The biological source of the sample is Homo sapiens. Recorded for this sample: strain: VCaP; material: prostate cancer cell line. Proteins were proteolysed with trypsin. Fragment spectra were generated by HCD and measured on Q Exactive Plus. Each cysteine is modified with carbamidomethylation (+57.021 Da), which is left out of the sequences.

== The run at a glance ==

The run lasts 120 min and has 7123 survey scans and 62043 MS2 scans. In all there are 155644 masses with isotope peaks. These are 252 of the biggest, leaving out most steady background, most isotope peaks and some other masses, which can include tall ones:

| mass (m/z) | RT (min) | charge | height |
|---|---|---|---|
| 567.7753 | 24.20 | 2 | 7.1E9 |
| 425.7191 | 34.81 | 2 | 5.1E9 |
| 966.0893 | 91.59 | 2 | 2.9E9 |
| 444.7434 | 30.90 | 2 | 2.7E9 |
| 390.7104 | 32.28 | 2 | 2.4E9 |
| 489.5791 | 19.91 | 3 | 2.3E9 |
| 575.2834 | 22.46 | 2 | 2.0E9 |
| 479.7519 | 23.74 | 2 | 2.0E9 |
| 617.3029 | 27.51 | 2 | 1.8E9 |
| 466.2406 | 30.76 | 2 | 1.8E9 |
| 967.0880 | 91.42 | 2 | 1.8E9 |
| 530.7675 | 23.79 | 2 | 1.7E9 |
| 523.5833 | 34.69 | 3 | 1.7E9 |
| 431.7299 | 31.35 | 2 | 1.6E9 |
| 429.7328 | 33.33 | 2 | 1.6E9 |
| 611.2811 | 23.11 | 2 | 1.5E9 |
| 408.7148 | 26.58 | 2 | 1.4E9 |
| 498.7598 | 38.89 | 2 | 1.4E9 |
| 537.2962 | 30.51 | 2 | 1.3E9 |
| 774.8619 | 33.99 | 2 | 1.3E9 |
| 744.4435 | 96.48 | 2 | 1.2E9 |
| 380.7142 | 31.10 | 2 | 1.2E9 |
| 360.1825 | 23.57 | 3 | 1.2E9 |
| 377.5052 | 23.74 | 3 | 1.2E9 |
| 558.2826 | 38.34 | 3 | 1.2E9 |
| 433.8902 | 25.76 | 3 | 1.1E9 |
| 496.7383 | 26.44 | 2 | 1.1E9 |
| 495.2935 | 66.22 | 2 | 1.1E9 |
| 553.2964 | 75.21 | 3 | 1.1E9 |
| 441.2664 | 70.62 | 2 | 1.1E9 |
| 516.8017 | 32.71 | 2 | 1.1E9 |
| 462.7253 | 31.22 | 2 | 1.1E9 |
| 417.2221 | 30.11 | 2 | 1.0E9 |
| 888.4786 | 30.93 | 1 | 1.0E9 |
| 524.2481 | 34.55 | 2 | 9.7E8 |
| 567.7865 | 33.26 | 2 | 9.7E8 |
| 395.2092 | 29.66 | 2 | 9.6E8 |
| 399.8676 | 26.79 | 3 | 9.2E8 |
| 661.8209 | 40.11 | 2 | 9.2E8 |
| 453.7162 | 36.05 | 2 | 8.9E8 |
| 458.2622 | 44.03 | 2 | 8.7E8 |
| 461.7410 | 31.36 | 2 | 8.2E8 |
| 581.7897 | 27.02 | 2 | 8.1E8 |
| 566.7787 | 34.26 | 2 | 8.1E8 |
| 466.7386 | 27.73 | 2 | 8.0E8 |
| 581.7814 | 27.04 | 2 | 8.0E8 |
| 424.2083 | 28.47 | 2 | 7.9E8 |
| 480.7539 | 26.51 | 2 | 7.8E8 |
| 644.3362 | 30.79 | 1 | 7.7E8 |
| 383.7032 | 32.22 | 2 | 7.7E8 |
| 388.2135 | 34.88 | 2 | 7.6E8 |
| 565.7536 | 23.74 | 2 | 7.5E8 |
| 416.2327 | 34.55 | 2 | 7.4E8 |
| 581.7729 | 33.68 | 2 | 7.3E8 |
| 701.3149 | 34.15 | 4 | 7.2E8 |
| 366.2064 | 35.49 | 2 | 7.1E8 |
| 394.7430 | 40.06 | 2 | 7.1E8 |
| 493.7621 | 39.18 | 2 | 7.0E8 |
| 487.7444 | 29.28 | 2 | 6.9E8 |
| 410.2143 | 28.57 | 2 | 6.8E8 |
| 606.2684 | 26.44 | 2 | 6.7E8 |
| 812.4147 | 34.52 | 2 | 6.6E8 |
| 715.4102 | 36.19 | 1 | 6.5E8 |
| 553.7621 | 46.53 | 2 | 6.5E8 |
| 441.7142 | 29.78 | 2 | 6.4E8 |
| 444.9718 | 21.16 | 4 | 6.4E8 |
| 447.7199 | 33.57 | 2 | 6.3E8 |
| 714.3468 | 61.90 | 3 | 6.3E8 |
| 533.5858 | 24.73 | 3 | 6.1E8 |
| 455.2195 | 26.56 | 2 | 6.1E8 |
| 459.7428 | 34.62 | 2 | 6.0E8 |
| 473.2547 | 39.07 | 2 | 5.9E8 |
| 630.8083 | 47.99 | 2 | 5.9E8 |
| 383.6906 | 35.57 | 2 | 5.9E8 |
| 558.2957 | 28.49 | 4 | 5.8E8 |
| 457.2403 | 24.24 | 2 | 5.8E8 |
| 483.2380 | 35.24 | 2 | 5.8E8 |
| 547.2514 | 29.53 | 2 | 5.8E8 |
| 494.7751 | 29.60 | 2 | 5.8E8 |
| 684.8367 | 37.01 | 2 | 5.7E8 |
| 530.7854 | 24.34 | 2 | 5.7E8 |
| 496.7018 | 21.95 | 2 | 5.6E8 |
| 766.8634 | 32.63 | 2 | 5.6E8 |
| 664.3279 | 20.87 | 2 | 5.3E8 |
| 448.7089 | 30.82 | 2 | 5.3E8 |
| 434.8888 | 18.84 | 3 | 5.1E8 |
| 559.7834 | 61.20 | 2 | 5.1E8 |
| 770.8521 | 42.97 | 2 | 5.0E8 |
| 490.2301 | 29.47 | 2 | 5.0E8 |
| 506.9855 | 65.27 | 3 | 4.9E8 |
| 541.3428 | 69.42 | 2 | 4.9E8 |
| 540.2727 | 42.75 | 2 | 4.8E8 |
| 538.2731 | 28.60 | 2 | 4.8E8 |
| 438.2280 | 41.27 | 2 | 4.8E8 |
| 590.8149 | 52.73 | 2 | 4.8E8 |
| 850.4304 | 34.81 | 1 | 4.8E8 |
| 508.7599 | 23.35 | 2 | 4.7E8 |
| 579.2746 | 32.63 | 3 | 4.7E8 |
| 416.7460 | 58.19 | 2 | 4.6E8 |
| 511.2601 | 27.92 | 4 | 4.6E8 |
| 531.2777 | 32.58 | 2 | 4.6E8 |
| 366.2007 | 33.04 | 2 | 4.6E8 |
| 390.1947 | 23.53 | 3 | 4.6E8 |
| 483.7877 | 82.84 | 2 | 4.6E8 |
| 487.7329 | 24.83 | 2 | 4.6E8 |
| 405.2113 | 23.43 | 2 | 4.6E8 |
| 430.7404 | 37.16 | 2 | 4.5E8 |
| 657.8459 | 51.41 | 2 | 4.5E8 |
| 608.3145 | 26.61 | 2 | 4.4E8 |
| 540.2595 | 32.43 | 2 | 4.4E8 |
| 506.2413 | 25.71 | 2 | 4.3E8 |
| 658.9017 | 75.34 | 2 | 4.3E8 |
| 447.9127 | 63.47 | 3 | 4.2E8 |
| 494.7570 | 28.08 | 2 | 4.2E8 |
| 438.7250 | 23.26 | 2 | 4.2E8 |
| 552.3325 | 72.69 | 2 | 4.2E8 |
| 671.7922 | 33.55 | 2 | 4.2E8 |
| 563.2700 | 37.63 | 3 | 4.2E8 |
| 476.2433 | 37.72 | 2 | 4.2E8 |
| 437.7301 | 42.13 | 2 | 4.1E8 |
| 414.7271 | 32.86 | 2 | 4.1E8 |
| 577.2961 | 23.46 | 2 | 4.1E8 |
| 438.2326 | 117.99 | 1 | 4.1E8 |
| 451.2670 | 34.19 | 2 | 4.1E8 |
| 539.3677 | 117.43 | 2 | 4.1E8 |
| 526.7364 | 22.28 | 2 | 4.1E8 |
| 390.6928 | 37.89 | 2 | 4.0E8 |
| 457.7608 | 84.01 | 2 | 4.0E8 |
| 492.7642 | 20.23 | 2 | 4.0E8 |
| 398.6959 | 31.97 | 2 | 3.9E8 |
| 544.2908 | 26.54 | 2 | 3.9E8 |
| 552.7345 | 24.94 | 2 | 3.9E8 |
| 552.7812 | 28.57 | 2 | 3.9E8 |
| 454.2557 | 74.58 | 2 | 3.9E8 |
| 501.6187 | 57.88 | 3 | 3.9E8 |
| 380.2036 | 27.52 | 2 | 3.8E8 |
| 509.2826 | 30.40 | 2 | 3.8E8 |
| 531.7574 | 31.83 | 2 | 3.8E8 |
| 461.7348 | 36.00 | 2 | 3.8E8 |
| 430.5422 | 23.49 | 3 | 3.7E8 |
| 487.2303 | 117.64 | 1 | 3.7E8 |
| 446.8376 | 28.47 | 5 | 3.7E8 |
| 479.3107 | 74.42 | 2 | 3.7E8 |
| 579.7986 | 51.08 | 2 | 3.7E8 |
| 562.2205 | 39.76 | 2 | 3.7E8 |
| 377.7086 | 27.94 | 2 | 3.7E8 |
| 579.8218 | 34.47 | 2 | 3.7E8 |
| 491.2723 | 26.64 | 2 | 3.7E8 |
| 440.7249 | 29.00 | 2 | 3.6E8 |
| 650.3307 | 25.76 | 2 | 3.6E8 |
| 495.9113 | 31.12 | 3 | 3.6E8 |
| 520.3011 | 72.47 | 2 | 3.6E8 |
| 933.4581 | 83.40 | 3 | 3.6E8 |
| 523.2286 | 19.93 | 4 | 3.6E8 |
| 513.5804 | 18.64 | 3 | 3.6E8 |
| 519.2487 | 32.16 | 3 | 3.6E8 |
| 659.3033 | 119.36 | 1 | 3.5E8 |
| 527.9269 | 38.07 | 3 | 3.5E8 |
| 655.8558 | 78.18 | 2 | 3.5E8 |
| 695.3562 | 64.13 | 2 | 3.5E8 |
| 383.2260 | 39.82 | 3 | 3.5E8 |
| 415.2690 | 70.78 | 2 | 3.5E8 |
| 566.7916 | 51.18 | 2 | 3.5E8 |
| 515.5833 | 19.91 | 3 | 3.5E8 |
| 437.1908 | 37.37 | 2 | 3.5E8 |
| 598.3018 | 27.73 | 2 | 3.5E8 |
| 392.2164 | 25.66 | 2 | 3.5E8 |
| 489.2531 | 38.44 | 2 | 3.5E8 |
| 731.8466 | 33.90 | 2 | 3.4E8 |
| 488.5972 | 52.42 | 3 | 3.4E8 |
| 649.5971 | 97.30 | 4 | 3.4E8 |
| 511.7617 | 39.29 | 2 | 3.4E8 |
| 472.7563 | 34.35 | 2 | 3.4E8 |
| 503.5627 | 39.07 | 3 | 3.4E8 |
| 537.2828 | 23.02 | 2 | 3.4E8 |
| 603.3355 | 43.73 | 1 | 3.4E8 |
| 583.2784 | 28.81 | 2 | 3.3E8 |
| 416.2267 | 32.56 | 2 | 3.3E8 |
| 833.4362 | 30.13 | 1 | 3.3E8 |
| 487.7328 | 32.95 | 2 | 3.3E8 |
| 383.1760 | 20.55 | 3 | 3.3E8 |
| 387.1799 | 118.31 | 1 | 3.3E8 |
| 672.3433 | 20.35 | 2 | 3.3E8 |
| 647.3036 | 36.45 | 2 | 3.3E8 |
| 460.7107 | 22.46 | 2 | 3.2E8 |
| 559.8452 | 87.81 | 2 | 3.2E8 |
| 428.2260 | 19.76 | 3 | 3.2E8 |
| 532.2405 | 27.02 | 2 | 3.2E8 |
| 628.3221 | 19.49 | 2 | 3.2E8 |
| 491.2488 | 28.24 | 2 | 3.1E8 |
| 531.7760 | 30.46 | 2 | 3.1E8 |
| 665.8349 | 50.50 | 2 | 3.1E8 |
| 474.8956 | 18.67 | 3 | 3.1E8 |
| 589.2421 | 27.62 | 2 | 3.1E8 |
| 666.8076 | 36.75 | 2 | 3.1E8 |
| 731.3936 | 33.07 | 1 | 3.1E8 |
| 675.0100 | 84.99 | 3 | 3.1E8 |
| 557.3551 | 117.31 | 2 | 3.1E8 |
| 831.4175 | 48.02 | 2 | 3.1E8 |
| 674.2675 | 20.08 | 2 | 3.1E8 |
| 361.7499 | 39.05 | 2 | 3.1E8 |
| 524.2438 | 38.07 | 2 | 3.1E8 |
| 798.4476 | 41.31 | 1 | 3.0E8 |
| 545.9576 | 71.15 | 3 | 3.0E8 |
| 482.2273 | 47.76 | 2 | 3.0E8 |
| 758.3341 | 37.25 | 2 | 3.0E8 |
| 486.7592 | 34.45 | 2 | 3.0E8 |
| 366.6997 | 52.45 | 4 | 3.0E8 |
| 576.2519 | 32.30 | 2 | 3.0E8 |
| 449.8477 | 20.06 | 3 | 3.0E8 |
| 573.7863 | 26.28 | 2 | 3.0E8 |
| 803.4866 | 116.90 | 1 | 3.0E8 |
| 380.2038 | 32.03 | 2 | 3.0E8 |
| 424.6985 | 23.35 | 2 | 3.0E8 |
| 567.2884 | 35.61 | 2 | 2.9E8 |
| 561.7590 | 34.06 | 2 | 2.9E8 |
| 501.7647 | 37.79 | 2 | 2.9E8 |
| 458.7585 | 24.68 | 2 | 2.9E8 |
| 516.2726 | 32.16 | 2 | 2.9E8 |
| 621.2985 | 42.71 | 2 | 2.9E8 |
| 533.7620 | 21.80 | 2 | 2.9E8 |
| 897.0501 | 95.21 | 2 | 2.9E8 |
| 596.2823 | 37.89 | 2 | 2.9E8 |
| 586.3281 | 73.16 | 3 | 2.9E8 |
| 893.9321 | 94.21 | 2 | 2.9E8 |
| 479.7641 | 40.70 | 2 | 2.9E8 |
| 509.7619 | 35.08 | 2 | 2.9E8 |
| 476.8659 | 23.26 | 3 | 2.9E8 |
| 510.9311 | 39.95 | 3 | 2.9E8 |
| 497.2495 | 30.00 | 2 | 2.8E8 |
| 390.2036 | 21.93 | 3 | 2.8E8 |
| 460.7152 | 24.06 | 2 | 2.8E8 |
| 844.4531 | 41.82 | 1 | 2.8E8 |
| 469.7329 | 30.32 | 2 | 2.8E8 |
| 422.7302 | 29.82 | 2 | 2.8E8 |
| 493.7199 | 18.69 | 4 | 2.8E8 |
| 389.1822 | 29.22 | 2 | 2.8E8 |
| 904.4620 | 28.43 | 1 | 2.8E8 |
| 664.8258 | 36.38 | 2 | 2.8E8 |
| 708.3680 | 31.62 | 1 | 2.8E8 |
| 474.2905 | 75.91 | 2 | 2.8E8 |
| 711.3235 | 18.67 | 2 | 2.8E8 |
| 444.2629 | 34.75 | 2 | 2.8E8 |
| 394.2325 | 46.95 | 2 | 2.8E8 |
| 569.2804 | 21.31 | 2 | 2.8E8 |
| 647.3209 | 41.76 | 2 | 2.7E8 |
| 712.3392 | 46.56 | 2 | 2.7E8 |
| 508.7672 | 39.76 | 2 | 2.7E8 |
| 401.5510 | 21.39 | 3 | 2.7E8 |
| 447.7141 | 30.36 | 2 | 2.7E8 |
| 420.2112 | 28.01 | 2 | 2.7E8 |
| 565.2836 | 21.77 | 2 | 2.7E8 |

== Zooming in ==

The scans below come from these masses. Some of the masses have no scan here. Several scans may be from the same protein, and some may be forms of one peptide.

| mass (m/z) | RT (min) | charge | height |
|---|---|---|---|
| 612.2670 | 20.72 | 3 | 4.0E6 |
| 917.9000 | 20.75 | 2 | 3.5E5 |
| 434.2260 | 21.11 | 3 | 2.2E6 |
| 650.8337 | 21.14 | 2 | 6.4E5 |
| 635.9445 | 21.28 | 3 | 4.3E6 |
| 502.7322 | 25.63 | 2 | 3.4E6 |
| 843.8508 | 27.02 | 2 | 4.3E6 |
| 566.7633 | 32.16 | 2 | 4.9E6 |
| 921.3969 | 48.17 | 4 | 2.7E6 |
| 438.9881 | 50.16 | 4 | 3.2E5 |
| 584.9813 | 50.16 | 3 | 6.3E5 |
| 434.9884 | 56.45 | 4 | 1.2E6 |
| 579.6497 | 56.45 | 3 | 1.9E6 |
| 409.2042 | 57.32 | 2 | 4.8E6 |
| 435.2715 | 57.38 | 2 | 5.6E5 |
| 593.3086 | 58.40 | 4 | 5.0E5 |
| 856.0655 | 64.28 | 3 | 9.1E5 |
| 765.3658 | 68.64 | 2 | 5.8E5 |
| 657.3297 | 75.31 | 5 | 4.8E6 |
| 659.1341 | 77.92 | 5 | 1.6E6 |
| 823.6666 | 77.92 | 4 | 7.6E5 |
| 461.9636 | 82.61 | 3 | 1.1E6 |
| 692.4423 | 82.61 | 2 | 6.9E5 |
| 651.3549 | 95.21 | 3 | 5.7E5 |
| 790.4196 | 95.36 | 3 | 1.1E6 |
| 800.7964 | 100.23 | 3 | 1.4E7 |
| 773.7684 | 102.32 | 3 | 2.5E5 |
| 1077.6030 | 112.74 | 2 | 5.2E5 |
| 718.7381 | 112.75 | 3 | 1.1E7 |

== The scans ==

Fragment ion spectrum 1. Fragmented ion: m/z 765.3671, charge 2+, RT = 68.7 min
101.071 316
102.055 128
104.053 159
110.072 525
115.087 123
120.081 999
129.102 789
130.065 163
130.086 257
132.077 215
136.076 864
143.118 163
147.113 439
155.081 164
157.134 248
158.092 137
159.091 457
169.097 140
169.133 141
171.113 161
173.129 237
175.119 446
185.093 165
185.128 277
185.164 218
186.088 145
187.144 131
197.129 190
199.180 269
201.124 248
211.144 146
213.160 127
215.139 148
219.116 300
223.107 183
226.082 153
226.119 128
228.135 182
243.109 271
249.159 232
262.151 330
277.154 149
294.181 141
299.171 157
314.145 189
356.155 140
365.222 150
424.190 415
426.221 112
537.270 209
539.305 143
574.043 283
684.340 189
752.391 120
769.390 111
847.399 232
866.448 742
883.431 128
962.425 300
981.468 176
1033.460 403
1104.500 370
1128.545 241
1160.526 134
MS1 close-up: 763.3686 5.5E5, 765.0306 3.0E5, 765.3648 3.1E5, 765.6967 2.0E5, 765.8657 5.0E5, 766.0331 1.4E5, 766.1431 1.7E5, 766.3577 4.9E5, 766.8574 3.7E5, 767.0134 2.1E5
Fragment annotation: 175.119 y1 +R | 426.221 y3 +HN | 539.305 y4 +I | 769.390 y6 +TE | 866.448 y7 +P | 981.468 y8 +D | 1128.545 y9 +F | 1104.500 b10 | 158.092 y1-NH3 | 102.055 imm E | 104.053 imm M | 110.072 imm H | 120.081 imm F
Leading candidate: NMGVFDPTEIHNR 0.99

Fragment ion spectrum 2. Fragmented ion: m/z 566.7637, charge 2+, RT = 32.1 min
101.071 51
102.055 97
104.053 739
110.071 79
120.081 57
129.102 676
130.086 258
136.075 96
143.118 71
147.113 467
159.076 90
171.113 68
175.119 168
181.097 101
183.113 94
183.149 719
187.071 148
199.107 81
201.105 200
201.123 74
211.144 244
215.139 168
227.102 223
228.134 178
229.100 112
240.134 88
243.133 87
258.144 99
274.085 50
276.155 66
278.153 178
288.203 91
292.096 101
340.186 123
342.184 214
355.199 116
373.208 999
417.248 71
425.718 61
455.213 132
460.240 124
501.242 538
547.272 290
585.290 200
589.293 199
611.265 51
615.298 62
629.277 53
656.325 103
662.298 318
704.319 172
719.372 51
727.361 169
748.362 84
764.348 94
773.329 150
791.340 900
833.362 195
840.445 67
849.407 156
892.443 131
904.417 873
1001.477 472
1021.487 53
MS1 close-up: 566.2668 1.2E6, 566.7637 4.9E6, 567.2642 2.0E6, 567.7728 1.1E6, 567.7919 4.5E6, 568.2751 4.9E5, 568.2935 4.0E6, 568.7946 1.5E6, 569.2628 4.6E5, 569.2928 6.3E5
Fragment annotation: 147.113 y1 +K | 276.155 y2 +E | 373.208 y3 +P | 460.240 y4 +S | 547.272 y5 +S | 662.298 y6 +D | 791.340 y7 +E | 904.417 y8 +I | 1001.477 y9 +P | 501.242 y9++ | 229.100 b2 +MP | 342.184 b3 +I | 129.102 y1-H2O | 130.086 y1-NH3 | 258.144 y2-H2O | 355.199 y3-H2O | 773.329 y7-H2O | 201.105 a2 | 183.149 PI-CO internal | 199.107 PE-CO internal | 211.144 PI internal | 215.139 IE-CO internal | 227.102 PE internal | 243.133 IE internal | 340.186 PIE internal | 455.213 PIED internal | 629.277 PIEDSS internal | 102.055 imm E | 104.053 imm M
Leading candidate: MPIEDSSPEK 0.99

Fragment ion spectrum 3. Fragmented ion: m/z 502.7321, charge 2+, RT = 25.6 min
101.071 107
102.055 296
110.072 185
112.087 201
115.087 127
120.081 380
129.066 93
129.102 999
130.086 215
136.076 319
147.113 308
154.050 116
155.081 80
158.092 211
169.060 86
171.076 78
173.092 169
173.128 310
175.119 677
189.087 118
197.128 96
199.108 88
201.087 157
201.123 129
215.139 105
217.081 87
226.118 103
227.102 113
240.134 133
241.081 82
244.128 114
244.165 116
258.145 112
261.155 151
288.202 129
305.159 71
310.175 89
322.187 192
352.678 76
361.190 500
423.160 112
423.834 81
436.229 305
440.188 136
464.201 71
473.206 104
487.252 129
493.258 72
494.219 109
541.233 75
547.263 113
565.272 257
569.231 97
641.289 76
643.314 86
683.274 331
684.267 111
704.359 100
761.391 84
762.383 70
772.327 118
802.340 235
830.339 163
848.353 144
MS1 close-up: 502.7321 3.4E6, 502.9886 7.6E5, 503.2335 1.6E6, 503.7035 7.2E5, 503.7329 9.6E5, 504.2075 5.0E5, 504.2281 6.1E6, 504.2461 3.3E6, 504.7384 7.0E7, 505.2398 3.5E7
Fragment annotation: 175.119 y1 +R | 322.187 y2 +F | 436.229 y3 +N | 565.272 y4 +E | 361.190 y5++ +R | 169.060 b2 +(-17.03)-QG | 440.188 b4 +DR | 569.231 b5 +E | 683.274 b6 +N | 830.339 b7 +F | 158.092 y1-NH3 | 305.159 y2-NH3 | 547.263 y4-H2O | 352.678 y5-NH3++ | 423.160 b4-NH3 | 541.233 a5 | 494.219 p-NH3++ | 101.071 imm Q | 102.055 imm E | 112.087 imm R-NH3 | 120.081 imm F
Leading candidate: (-17.03)-QGDRENFR 0.99

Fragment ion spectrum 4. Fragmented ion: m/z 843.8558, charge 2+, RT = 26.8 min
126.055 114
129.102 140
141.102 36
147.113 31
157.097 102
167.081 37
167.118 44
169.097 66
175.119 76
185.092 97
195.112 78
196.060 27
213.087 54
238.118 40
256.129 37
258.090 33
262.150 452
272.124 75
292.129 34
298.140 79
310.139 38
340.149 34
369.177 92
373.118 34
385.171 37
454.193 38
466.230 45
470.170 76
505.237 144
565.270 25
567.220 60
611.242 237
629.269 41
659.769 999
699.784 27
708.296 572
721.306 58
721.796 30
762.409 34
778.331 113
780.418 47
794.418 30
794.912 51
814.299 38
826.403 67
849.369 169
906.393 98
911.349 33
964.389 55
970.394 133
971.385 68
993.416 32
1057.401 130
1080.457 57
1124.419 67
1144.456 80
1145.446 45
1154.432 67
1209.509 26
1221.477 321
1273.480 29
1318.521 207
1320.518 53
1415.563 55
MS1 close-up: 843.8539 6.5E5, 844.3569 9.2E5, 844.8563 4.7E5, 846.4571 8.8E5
Fragment annotation: 175.119 y1 +R | 262.150 y2 +S | 505.237 y4 +QD | 721.306 y6 +TD | 778.331 y7 +G | 849.369 y8 +A | 964.389 y9 +D | 1124.419 y10 +C | 1221.477 y11 +P | 611.242 y11++ | 1318.521 y12 +P | 659.769 y12++ | 1415.563 y13 +P | 708.296 y13++ | 157.097 b2 +GV | 272.124 b3 +D | 369.177 b4 +P | 466.230 b5 +P | 699.784 y13-NH3++ | 129.102 a2 | 167.118 PP-CO internal | 185.092 DP-CO internal | 195.112 PP internal | 213.087 DP internal | 258.090 PC internal | 310.139 DPP internal | 373.118 PCD internal | 470.170 PPCD internal | 567.220 PPPCD internal
Leading candidate: GVDPPPCDAGTDQDSR 0.99

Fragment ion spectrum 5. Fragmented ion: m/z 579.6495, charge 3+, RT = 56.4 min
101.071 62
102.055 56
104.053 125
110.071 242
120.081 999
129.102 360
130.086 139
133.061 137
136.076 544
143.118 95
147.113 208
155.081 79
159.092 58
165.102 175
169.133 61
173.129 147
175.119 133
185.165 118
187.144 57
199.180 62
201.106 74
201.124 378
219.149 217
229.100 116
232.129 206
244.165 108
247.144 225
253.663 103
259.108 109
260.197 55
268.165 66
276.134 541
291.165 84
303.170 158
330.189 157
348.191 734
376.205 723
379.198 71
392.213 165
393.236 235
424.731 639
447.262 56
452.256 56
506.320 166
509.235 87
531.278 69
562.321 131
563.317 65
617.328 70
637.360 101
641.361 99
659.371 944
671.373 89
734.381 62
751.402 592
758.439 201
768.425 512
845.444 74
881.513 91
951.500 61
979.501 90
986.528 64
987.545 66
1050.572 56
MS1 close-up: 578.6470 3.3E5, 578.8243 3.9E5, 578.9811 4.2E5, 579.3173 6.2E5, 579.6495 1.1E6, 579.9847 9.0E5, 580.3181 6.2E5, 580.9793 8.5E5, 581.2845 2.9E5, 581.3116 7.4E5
Fragment annotation: 147.113 y1 +K | 291.165 y3 +GS | 392.213 y4 +T | 562.321 y6 +GL | 659.371 y7 +P | 330.189 y7++ | 758.439 y8 +V | 986.528 y10 +PM | 393.236 b3 +RVH | 506.320 b4 +L | 253.663 b4++ | 637.360 b5 +M | 751.402 b6 +N | 376.205 b6++ | 424.731 b7++ +P | 979.501 b8 +M | 129.102 y1-H2O | 130.086 y1-NH3 | 641.361 y7-H2O | 120.081 b2-NH3++ | 734.381 b6-NH3 | 951.500 a8 | 155.081 PG internal | 201.106 PM-CO internal | 229.100 PM internal | 268.165 PGL internal | 104.053 imm M | 110.071 imm H
Leading candidate: RVHLMNPMVPGLTGSK 0.99

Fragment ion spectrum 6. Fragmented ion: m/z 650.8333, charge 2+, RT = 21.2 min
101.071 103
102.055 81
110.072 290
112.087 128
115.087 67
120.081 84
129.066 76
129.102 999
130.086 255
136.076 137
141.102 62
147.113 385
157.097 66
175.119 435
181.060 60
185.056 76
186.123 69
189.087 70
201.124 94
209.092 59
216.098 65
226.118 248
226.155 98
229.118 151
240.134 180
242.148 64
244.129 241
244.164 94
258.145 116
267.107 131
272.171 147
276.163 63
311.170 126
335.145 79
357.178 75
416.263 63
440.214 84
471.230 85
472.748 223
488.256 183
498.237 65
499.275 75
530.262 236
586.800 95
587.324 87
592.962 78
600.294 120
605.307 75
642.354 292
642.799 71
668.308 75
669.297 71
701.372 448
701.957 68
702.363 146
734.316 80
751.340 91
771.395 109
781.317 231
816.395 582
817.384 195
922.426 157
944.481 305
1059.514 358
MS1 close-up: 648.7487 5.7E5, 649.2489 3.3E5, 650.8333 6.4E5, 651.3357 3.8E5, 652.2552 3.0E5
Fragment annotation: 175.119 y1 +R | 488.256 y4 +NQA | 587.324 y5 +V | 701.372 y6 +N | 816.395 y7 +D | 944.481 y8 +K | 472.748 y8++ | 1059.514 y9 +D | 530.262 y9++ | 586.800 y10++ +I | 129.066 b2 +GA | 242.148 b3 +I | 357.178 b4 +D | 600.294 b6 +KD | 471.230 y4-NH3 | 101.071 a2 | 112.087 imm R-NH3
Leading candidate: GAIDKDNVNQAR 0.99

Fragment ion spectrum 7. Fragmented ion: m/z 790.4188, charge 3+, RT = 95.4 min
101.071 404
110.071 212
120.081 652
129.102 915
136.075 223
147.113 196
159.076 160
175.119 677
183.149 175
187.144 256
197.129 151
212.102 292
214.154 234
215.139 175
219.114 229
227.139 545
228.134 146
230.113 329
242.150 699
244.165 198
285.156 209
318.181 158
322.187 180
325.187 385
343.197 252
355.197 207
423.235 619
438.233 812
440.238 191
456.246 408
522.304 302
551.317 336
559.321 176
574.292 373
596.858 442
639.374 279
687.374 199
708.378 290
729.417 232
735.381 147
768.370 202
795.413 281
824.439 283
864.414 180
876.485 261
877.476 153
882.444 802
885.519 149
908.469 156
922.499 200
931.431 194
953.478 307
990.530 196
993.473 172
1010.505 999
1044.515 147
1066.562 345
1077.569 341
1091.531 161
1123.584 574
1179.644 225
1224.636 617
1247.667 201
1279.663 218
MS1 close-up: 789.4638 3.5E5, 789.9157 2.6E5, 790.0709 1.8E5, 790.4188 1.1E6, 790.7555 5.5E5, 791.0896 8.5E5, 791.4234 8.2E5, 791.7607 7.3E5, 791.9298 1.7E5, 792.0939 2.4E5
Fragment annotation: -
Leading candidate: unassigned

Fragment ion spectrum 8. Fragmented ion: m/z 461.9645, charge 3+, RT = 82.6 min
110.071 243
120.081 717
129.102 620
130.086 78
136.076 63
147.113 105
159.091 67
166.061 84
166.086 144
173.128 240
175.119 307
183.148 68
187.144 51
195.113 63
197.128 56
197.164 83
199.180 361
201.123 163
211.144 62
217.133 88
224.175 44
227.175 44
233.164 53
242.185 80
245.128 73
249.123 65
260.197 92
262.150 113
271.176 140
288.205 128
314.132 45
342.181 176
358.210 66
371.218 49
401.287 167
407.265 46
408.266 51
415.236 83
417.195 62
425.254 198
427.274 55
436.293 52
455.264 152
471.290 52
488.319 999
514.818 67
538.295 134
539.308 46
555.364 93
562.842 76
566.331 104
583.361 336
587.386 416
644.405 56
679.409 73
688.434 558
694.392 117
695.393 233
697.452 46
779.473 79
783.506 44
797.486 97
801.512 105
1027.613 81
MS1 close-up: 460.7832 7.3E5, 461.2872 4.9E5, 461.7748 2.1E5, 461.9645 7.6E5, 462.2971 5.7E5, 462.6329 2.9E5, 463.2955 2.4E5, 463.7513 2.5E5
Fragment annotation: 175.119 y1 +R | 288.205 y2 +L | 401.287 y3 +L | 488.319 y4 +S | 587.386 y5 +V | 688.434 y6 +T | 801.512 y7 +L | 242.185 b2 +KL | 436.293 b4 +PP | 583.361 b5 +F | 797.486 b7 +LT | 271.176 y2-NH3 | 471.290 y4-NH3 | 783.506 y7-H2O | 514.818 y9-NH3++ | 562.842 y10-H2O++ | 224.175 b2-H2O | 566.331 b5-NH3 | 679.409 b6-NH3 | 779.473 b7-H2O | 555.364 a5 | 173.128 TV-CO internal | 183.148 LP-CO internal | 195.113 PP internal | 199.180 LL-CO internal | 201.123 TV internal | 211.144 LP internal | 217.133 PF-CO internal | 227.175 LL internal | 245.128 PF internal | 342.181 PPF internal | 358.210 PFL internal | 455.264 LPPF internal | 120.081 imm F
Leading candidate: KLPPFLTVSLLR 0.99

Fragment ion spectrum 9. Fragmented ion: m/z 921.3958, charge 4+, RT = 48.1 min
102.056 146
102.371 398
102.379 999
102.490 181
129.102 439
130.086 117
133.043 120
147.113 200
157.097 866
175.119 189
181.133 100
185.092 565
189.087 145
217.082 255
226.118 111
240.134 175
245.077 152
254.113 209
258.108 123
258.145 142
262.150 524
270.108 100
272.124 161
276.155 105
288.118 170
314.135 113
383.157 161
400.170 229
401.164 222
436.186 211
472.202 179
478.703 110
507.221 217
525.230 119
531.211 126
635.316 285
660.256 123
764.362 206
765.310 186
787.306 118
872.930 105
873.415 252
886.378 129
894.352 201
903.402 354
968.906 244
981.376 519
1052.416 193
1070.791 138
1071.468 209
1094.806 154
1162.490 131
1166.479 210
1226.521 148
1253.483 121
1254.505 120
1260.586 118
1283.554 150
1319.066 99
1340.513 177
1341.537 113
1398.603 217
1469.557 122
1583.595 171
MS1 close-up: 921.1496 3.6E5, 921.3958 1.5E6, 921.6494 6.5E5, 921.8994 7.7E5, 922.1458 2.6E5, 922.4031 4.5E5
Fragment annotation: 147.113 y1 +K | 276.155 y2 +E | 436.186 y3 +C | 507.221 y4 +A | 254.113 y4++ | 765.310 y6 +EE | 383.157 y6++ | 894.352 y7 +E | 981.376 y8 +S | 1052.416 y9 +A | 1166.479 y10 +N | 1253.483 y11 +S | 1340.513 y12 +S | 1469.557 y13 +E | 1583.595 y14 +N | 968.906 y17++ +PQK | 1226.521 y21++ | 1398.603 y24++ +CAL | 1070.791 y28+++ | 185.092 b2 +SP | 272.124 b3 +S | 401.164 b4 +E | 472.202 b5 +A | 787.306 b8 +ADE | 886.378 b9 +V | 129.102 y1-H2O | 130.086 y1-NH3 | 258.145 y2-H2O | 525.230 b6-H2O | 1341.537 b13-H2O | 157.097 a2 | 189.087 SE-CO internal | 217.082 SE internal | 226.118 PQ internal | 245.077 DE internal | 258.108 AAD internal | 270.108 SEA-H2O internal | 288.118 SEA internal | 314.135 PSE internal | 102.056 imm E | 133.043 imm C(cam)
Leading candidate: SPSEAADEVCALEEKEPQKNESSNASEEEACEK selected as M+1 0.80

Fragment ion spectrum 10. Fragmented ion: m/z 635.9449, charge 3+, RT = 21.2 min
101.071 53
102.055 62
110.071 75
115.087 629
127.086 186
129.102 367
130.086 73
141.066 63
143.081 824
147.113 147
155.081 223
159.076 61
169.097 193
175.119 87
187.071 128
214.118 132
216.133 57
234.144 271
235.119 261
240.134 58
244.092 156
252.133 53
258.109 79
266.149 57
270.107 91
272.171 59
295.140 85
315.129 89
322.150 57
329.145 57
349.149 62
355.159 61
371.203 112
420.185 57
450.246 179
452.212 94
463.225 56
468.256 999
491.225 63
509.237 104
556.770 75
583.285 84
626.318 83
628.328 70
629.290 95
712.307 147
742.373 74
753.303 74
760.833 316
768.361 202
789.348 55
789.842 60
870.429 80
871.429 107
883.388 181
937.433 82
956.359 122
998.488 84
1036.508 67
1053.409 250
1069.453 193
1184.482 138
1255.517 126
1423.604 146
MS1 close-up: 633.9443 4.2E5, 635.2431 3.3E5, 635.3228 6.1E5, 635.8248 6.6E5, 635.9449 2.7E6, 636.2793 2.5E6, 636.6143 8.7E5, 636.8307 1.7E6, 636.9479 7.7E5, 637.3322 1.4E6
Fragment annotation: 147.113 y1 +K | 234.144 y2 +S | 371.203 y3 +H | 468.256 y4 +P | 583.285 y5 +D | 768.361 y7 +GQ | 883.388 y8 +D | 1069.453 y10 +GE | 1184.482 y11 +D | 1255.517 y12 +A | 1423.604 y14 +PA | 712.307 y14++ | 760.833 y15++ +P | 789.348 y16++ +G | 143.081 b2 +AA | 214.118 b3 +A | 329.145 b4 +D | 129.102 y1-H2O | 130.086 y1-NH3 | 216.133 y2-H2O | 450.246 y4-H2O | 115.087 a2 | 127.086 GP-CO internal | 155.081 GP internal | 159.076 AD-CO internal | 169.097 PA internal | 187.071 AD internal | 235.119 PH internal | 240.134 PAA internal | 244.092 QD internal | 252.133 GPP internal | 258.109 AAD internal | 266.149 PPA internal | 270.107 DGP internal | 315.129 AADG internal | 322.150 PHS internal | 355.159 PAAD internal | 452.212 PPAAD internal | 509.237 PPAADG internal | 101.071 imm Q | 102.055 imm E | 110.071 imm H | 789.842 y16++ iso1
Leading candidate: AAADGPPAADGEDGQDPHSK 0.99

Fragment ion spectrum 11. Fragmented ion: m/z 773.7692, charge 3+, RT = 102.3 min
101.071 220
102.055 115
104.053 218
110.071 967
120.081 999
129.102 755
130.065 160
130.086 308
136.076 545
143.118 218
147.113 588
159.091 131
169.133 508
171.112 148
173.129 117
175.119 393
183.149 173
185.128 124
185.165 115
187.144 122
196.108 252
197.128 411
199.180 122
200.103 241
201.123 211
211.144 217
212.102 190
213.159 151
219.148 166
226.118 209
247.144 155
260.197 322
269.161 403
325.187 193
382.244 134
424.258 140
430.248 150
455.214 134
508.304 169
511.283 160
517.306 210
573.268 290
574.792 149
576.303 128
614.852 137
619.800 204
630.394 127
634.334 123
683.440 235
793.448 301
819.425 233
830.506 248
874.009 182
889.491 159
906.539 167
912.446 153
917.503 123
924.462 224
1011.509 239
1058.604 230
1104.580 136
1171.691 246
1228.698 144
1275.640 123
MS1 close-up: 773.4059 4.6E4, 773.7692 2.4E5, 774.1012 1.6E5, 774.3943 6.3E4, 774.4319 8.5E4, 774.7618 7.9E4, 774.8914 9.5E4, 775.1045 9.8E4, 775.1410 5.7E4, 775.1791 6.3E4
Fragment annotation: -
Leading candidate: not identified

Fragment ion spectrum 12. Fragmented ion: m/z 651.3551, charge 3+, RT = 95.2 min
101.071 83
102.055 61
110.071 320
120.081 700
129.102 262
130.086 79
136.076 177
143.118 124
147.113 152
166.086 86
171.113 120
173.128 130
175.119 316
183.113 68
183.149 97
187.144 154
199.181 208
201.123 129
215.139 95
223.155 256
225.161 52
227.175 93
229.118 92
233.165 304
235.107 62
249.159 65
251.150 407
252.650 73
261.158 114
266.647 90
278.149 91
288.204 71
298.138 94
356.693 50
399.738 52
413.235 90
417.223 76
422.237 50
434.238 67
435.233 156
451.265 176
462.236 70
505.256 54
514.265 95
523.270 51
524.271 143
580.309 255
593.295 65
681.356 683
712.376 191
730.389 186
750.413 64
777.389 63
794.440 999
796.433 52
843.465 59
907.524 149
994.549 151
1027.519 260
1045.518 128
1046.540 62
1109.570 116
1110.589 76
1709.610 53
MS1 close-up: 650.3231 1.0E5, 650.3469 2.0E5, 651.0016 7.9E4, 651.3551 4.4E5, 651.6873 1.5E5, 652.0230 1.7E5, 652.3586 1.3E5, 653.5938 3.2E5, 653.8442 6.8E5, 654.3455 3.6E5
Fragment annotation: 175.119 y1 +R | 288.204 y2 +L | 451.265 y3 +Y | 580.309 y4 +E | 681.356 y5 +T | 794.440 y6 +I | 907.524 y7 +I | 994.549 y8 +S | 1109.570 y9 +D | 251.150 b2 +HL | 435.233 b4 +PS | 266.647 b5++ +P | 730.389 b7 +PT | 843.465 b8 +L | 422.237 b8++ | 1045.518 b10 +DS | 523.270 b10++ | 434.238 y3-NH3 | 750.413 y13-H2O++ | 417.223 b4-H2O | 712.376 b7-H2O | 356.693 b7-H2O++ | 413.235 b8-H2O++ | 1027.519 b10-H2O | 514.265 b10-H2O++ | 223.155 a2 | 173.128 SI-CO internal | 183.113 SI-H2O internal | 187.144 TL-CO internal | 199.181 II-CO internal | 201.123 SI internal | 215.139 TL internal | 227.175 II internal | 229.118 LD internal | 524.271 PPTLD internal | 102.055 imm E | 110.071 imm H | 136.076 imm Y
Leading candidate: HLPSPPTLDSIITEYLR 0.99

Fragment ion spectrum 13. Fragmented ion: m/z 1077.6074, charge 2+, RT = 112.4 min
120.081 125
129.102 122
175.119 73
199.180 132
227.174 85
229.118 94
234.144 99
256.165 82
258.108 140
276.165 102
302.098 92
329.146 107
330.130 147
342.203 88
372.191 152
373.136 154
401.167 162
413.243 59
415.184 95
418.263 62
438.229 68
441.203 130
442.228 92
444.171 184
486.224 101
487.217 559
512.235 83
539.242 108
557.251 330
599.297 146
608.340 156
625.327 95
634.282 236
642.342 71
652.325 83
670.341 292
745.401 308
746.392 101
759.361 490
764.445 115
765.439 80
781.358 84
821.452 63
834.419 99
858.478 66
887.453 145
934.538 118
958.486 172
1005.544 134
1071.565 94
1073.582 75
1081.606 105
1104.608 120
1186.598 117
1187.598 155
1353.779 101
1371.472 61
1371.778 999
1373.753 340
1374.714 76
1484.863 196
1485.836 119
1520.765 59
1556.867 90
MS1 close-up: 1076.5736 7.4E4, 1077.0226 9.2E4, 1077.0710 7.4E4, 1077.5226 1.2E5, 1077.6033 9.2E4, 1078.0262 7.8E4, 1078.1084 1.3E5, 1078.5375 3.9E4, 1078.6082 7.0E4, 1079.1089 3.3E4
Fragment annotation: 234.144 y2 +SK | 438.229 y4 +FG | 608.340 y6 +GL | 745.401 y7 +H | 858.478 y8 +L | 1005.544 y9 +F | 1104.608 y10 +V | 1371.778 y13 +PAV | 1484.863 y14 +L | 227.174 b2 +LL | 342.203 b3 +D | 599.297 b6 +GEA | 670.341 b7 +A | 129.102 y1-H2O | 1353.779 y13-H2O | 652.325 b7-H2O | 199.180 a2 | 642.342 a7 | 256.165 AAL internal | 258.108 GEA internal | 302.098 DGE internal | 329.146 GEAA internal | 373.136 DGEA internal | 415.184 LDGE internal | 120.081 imm F
Leading candidate: LLDGEAALPAVVFLHGLFGSK 0.99

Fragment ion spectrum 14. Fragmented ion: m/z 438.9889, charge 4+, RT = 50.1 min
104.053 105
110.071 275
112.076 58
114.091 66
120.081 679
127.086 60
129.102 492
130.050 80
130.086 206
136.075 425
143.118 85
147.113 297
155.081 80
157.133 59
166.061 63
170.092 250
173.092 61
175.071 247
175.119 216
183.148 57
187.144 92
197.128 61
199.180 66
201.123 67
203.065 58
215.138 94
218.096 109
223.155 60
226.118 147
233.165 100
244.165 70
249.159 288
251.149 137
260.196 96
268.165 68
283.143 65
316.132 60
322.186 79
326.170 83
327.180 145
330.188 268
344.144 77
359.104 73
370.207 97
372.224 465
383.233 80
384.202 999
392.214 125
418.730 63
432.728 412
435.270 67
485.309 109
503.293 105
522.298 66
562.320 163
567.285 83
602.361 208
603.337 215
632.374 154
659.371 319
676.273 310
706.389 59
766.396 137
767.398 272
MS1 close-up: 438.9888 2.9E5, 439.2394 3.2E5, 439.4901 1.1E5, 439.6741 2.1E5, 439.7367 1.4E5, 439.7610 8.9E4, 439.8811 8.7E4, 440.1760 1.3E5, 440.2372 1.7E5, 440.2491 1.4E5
Against scan 5, the neutral mass is about 16.00 Da heavier. The peaks in common include that scan's y1, y4, y6, y7 and y7++. Moved by the same mass, divided by the ion's charge: scan 5's b6 to 767.398, b6++ to 384.202, b7++ to 432.728.
Fragment annotation: 147.113 y1 +K | 392.214 y4 +TGS | 562.320 y6 +GL | 659.371 y7 +P | 330.188 y7++ | 327.180 b5++ | 767.398 b6 +N | 384.202 b6++ | 432.728 b7++ +P | 129.102 y1-H2O | 130.086 y1-NH3 | 120.081 b2-NH3++ | 268.165 PGL internal | 104.053 imm M | 110.071 imm H
Leading candidate: RVHLM(+15.99)NPMVPGLTGSK 0.90

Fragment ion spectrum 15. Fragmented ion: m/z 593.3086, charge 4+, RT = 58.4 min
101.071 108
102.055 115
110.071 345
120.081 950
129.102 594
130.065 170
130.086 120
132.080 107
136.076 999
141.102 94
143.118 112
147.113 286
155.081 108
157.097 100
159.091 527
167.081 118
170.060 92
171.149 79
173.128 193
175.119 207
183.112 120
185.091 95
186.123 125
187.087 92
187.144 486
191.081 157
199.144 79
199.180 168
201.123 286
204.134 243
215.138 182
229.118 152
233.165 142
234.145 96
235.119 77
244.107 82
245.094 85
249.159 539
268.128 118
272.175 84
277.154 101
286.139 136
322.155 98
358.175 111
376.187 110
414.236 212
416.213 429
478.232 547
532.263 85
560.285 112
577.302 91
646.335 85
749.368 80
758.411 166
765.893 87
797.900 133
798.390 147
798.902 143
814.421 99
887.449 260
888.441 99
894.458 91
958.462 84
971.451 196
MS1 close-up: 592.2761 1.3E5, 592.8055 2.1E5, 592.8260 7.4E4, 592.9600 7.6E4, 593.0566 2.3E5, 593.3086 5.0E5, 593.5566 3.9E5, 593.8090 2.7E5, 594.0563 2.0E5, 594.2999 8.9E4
Fragment annotation: 147.113 y1 +K | 234.145 y2 +S | 478.232 y4 +PM(+15.99) | 577.302 y5 +V | 958.462 y8 +AYF | 646.335 y11++ +PHV | 560.285 y15+++ | 277.154 b2 +IY | 129.102 y1-H2O | 130.086 y1-NH3 | 414.236 y4-CH4SO | 888.441 b16-H2O++ | 249.159 a2 | 186.123 GK internal | 235.119 PH internal | 244.107 WG internal | 245.094 PM(+15.99) internal | 110.071 imm H | 120.081 imm F | 136.076 imm Y | 159.091 imm W
Leading candidate: IYWGTATTGKPHVAYFVPM(+15.99)SK 0.90

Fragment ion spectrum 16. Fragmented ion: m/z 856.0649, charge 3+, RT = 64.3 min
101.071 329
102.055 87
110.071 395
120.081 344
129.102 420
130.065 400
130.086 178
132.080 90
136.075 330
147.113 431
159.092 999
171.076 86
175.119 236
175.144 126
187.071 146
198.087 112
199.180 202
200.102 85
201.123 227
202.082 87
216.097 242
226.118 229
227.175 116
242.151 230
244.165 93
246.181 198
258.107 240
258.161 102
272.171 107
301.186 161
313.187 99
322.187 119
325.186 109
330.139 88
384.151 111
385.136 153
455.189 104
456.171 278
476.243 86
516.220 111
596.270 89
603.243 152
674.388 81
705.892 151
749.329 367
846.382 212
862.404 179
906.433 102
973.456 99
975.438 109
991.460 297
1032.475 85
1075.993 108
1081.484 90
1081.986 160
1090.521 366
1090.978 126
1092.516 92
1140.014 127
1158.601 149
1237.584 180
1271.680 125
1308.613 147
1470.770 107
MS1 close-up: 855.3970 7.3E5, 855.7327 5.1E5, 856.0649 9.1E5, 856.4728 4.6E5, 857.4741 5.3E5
Fragment annotation: -
Leading candidate: not identified

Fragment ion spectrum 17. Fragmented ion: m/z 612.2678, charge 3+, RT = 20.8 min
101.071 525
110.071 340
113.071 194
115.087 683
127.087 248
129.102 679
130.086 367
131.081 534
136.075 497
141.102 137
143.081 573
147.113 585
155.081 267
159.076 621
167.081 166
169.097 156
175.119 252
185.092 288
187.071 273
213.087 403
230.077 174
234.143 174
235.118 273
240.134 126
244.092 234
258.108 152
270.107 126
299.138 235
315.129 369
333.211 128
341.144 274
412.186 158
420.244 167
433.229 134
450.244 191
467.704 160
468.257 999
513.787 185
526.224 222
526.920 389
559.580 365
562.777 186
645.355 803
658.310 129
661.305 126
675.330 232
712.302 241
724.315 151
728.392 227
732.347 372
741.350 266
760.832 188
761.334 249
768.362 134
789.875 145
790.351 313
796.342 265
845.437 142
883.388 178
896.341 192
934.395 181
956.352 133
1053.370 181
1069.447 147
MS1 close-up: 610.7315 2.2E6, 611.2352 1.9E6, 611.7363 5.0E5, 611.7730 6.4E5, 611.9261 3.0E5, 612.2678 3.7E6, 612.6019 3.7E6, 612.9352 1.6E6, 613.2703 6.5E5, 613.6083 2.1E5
Relative to scan 10, this peptide measures about 71.03 Da lighter. Recurring here: that scan's y1, y2, y4, y7, y8, y10, y14++ and y15++. Shifted by that mass: that scan's b4 to 258.108 (b3 here).
Fragment annotation: 147.113 y1 +K | 234.143 y2 +S | 468.257 y4 +PH | 768.362 y7 +GQD | 883.388 y8 +D | 1069.447 y10 +GE | 712.302 y14++ | 760.832 y15++ +P | 143.081 b2 +AA | 258.108 b3 +D | 315.129 b4 +G | 412.186 b5 +P | 129.102 y1-H2O | 130.086 y1-NH3 | 450.244 y4-H2O | 526.224 y10-H2O++ | 934.395 b11-H2O | 115.087 a2 | 240.134 PAA internal | 244.092 ADG internal | 270.107 DGP internal | 341.144 QDP internal | 101.071 imm Q | 110.071 imm H | 761.334 y15++ iso1
Leading candidate: AADGPPAADGEDGQDPHSK 0.99

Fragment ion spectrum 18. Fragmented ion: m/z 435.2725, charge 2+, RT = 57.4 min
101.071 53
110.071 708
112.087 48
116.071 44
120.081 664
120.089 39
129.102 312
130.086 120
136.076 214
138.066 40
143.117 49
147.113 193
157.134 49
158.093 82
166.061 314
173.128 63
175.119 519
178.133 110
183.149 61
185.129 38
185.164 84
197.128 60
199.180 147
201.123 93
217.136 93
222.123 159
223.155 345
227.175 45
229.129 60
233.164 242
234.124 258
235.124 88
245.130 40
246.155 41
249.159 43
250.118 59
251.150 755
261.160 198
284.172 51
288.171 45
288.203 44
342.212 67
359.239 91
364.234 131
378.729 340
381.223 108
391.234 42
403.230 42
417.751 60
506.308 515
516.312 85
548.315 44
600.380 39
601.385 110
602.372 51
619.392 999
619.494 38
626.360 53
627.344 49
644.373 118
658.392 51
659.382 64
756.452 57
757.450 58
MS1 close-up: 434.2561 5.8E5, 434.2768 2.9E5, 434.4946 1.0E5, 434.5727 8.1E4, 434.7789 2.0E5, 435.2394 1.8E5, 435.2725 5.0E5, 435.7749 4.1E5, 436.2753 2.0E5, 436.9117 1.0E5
Fragment annotation: 175.119 y1 +R | 246.155 y2 +A | 359.239 y3 +L | 506.308 y4 +F | 619.392 y5 +L | 756.452 y6 +H | 378.729 y6++ | 251.150 b2 +LH | 364.234 b3 +L | 158.093 y1-NH3 | 229.129 y2-NH3 | 342.212 y3-NH3 | 223.155 a2 | 157.134 LA-CO internal | 185.129 LA internal | 233.164 LF-CO internal | 261.160 LF internal | 110.071 imm H | 112.087 imm R-NH3 | 120.081 imm F
Leading candidate: LHLFLAR 0.99

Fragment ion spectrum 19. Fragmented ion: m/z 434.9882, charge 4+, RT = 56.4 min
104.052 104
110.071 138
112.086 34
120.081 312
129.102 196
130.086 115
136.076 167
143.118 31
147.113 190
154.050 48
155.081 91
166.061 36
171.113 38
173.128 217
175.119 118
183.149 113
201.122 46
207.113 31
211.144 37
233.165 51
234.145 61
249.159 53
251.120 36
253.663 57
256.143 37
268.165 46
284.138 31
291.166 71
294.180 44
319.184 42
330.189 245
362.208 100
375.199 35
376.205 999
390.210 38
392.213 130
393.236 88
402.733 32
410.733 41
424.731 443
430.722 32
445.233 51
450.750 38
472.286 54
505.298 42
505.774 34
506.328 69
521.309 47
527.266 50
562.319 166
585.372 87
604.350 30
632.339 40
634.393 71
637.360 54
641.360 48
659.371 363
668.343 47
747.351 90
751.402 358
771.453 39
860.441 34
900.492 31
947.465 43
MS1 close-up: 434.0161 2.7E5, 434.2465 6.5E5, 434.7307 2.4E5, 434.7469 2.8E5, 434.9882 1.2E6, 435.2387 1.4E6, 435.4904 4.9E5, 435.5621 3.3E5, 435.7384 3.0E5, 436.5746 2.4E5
Same neutral mass as scan 5, at another charge and at about the same time. The peaks in common include that scan's b6++, b7++, y1, y3, y4, y6, y7 and y7++.
Fragment annotation: 147.113 y1 +K | 234.145 y2 +S | 291.166 y3 +G | 392.213 y4 +T | 505.298 y5 +L | 562.319 y6 +G | 659.371 y7 +P | 330.189 y7++ | 393.236 b3 +RVH | 253.663 b4++ +L | 637.360 b5 +M | 319.184 b5++ | 751.402 b6 +N | 376.205 b6++ | 424.731 b7++ +P | 129.102 y1-H2O | 130.086 y1-NH3 | 641.360 y7-H2O | 120.081 b2-NH3++ | 143.118 GL-CO internal | 155.081 PG internal | 171.113 GL internal | 268.165 PGL internal | 104.052 imm M | 110.071 imm H | 112.086 imm R-NH3
Leading candidate: RVHLMNPMVPGLTGSK 0.99

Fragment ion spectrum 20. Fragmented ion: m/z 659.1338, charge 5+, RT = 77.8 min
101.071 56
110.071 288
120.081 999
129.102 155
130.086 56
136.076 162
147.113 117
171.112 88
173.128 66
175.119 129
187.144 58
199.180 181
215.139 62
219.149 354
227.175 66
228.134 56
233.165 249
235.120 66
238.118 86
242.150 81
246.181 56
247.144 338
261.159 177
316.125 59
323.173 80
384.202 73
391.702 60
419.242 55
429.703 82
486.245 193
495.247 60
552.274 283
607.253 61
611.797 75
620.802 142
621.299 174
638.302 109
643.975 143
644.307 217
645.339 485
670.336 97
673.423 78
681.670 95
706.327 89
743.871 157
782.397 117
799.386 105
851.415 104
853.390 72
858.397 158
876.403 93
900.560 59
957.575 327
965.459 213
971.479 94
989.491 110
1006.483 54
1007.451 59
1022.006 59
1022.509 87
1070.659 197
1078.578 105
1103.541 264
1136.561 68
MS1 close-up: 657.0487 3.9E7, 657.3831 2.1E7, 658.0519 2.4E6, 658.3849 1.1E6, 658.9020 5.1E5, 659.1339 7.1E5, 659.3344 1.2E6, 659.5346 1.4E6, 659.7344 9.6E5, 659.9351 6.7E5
Fragment annotation: 175.119 y1 +R | 419.242 y3 +IM | 645.339 y5 +PE | 323.173 y5++ | 782.397 y6 +H | 391.702 y6++ | 1006.483 y8 +SH | 1103.541 y9 +P | 552.274 y9++ | 620.802 y10++ +H | 670.336 y11++ +V | 743.871 y12++ +F | 851.415 y14++ +SQ | 965.459 y17++ +GGN | 643.975 y17+++ | 1022.006 y18++ +L | 681.670 y18+++ | 876.403 b8 | 989.491 b9 +L | 1136.561 b10 +F | 611.797 y10-H2O++ | 799.386 y13-NH3++ | 858.397 b8-H2O | 971.479 b9-H2O | 101.071 a1 | 171.112 LG internal | 187.144 TL-CO internal | 199.180 LL-CO internal | 215.139 TL internal | 219.149 FV-CO internal | 227.175 LL internal | 228.134 LGG internal | 233.165 LF-CO internal | 235.120 HP internal | 247.144 FV internal | 261.159 LF internal | 316.125 GGNS internal | 384.202 FVH internal | 110.071 imm H | 120.081 imm F | 136.076 imm Y | 621.299 y10++ iso1 | 644.307 y17+++ iso1 | 1022.509 y18++ iso1
Leading candidate: QESYLGPTLFLLGGNSQFVHPSHHPEIMR 0.99

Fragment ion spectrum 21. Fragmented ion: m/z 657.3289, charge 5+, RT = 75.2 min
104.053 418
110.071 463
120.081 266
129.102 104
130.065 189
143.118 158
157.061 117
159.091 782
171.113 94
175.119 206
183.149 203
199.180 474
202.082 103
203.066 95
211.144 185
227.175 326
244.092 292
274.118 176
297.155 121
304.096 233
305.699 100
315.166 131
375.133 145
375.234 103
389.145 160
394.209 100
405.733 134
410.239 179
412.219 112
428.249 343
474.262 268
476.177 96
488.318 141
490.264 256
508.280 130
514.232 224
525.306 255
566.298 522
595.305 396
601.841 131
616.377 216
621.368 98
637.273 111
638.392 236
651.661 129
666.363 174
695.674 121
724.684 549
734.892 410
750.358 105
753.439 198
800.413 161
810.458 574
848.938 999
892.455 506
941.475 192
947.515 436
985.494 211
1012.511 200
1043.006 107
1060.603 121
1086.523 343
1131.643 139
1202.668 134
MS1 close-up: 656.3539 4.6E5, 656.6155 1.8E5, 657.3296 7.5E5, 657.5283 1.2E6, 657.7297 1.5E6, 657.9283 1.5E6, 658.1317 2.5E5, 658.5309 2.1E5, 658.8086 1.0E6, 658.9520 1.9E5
Fragment annotation: 175.119 y1 +R | 375.234 y3 +SL | 488.318 y4 +L | 616.377 y5 +Q | 753.439 y6 +H | 810.458 y7 +G | 405.733 y7++ | 947.515 y8 +H | 474.262 y8++ | 1060.603 y9 +I | 1131.643 y10 +A | 1202.668 y11 +A | 601.841 y11++ | 666.363 y12++ +E | 734.892 y13++ +H | 490.264 y13+++ | 800.413 y14++ +M | 848.938 y15++ +P | 566.298 y15+++ | 892.455 y16++ +S | 595.305 y16+++ | 985.494 y17++ +W | 1043.006 y18++ +D | 695.674 y18+++ | 1086.523 y19++ +S | 724.684 y19+++ | 227.175 b2 +LL | 428.249 b4 +SN | 525.306 b5 +P | 638.392 b6 +L | 941.475 b9 +MGD | 1012.511 b10 +A | 410.239 b4-H2O | 508.280 b5-NH3 | 199.180 a2 | 143.118 AV-CO internal | 171.113 AV internal | 183.149 PL-CO internal | 202.082 SN internal | 203.066 SD internal | 211.144 PL internal | 244.092 GDA internal | 274.118 WS internal | 297.155 LSN-H2O internal | 304.096 MGD internal | 315.166 LSN internal | 375.133 MGDA internal | 389.145 SDW internal | 412.219 LSNP internal | 476.177 SDWS internal | 514.232 PLMGD internal | 637.273 PMHEAA internal | 104.053 imm M | 110.071 imm H | 159.091 imm W
Leading candidate: LLSNPLMGDAVSDWSPMHEAAIHGHQLSLR 0.99

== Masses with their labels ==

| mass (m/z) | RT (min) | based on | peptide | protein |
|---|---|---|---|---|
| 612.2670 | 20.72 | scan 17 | AADGPPAADGEDGQDPHSK | TXNDC5 |
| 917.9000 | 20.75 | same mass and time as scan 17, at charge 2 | AADGPPAADGEDGQDPHSK | TXNDC5 |
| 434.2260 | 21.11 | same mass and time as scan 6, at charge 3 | GAIDKDNVNQAR | PNMA1 |
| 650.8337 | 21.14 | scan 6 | GAIDKDNVNQAR | PNMA1 |
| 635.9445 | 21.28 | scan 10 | AAADGPPAADGEDGQDPHSK | TXNDC5 |
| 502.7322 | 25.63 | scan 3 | (-17.03)-QGDRENFR | DCAF1 |
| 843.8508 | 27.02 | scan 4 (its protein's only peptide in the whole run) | GVDPPPCDAGTDQDSR | TM7SF3 (rests on one peptide) |
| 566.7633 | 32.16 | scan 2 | MPIEDSSPEK | NCOR1 |
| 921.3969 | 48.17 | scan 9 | SPSEAADEVCALEEKEPQKNESSNASEEEACEK selected as M+1 (uncertain) | RANBP3, if the peptide is right |
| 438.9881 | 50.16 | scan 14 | RVHLM(+15.99)NPMVPGLTGSK | YARS1 |
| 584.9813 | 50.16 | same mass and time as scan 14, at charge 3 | RVHLM(+15.99)NPMVPGLTGSK | YARS1 |
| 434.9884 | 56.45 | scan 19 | RVHLMNPMVPGLTGSK | YARS1 |
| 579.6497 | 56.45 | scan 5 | RVHLMNPMVPGLTGSK | YARS1 |
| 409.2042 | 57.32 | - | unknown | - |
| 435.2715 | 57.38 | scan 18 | LHLFLAR | PNMA1 |
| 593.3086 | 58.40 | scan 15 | IYWGTATTGKPHVAYFVPM(+15.99)SK | YARS1 |
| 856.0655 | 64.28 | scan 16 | unknown | - |
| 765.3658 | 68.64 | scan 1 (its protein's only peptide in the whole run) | NMGVFDPTEIHNR | CNIH4 (rests on one peptide) |
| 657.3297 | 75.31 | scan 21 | LLSNPLMGDAVSDWSPMHEAAIHGHQLSLR | ASB9 |
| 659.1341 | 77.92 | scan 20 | QESYLGPTLFLLGGNSQFVHPSHHPEIMR | ABHD11 |
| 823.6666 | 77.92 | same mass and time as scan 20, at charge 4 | QESYLGPTLFLLGGNSQFVHPSHHPEIMR | ABHD11 |
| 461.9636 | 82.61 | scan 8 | KLPPFLTVSLLR | USP40 |
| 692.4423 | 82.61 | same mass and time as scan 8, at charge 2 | KLPPFLTVSLLR | USP40 |
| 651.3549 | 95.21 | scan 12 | HLPSPPTLDSIITEYLR | DCAF1 |
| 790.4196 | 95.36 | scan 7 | unknown | - |
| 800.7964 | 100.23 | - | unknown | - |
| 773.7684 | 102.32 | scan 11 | unknown | - |
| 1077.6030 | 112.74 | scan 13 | LLDGEAALPAVVFLHGLFGSK | ABHD11 |
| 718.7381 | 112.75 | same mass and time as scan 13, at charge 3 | LLDGEAALPAVVFLHGLFGSK | ABHD11 |

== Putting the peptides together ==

- Scans 3 and 12: 2 peptides of DDB1- and CUL4-associated factor 1 (DCAF1, Q9Y4B6). These scans cover residues 272-279 and 997-1013 of its 1507 residues.
- Scans 5, 14, 15 and 19: 2 peptides of Tyrosine--tRNA ligase, cytoplasmic (YARS1, P54577). These scans cover residues 38-58 and 207-222 of its 528 residues.
- Scans 6 and 18: 2 peptides of Paraneoplastic antigen Ma1 (PNMA1, Q8ND90). These scans cover residues 105-111 and 279-290 of its 353 residues.
- Scans 10 and 17: 2 peptides of Thioredoxin domain-containing protein 5 (TXNDC5, Q8NBS9). These scans cover residues 44-63 of its 432 residues.
- Scans 13 and 20: 2 peptides of sn-1-specific diacylglycerol lipase ABHD11 (ABHD11, Q8NFV4). These scans cover residues 50-70 and 244-272 of its 306 residues.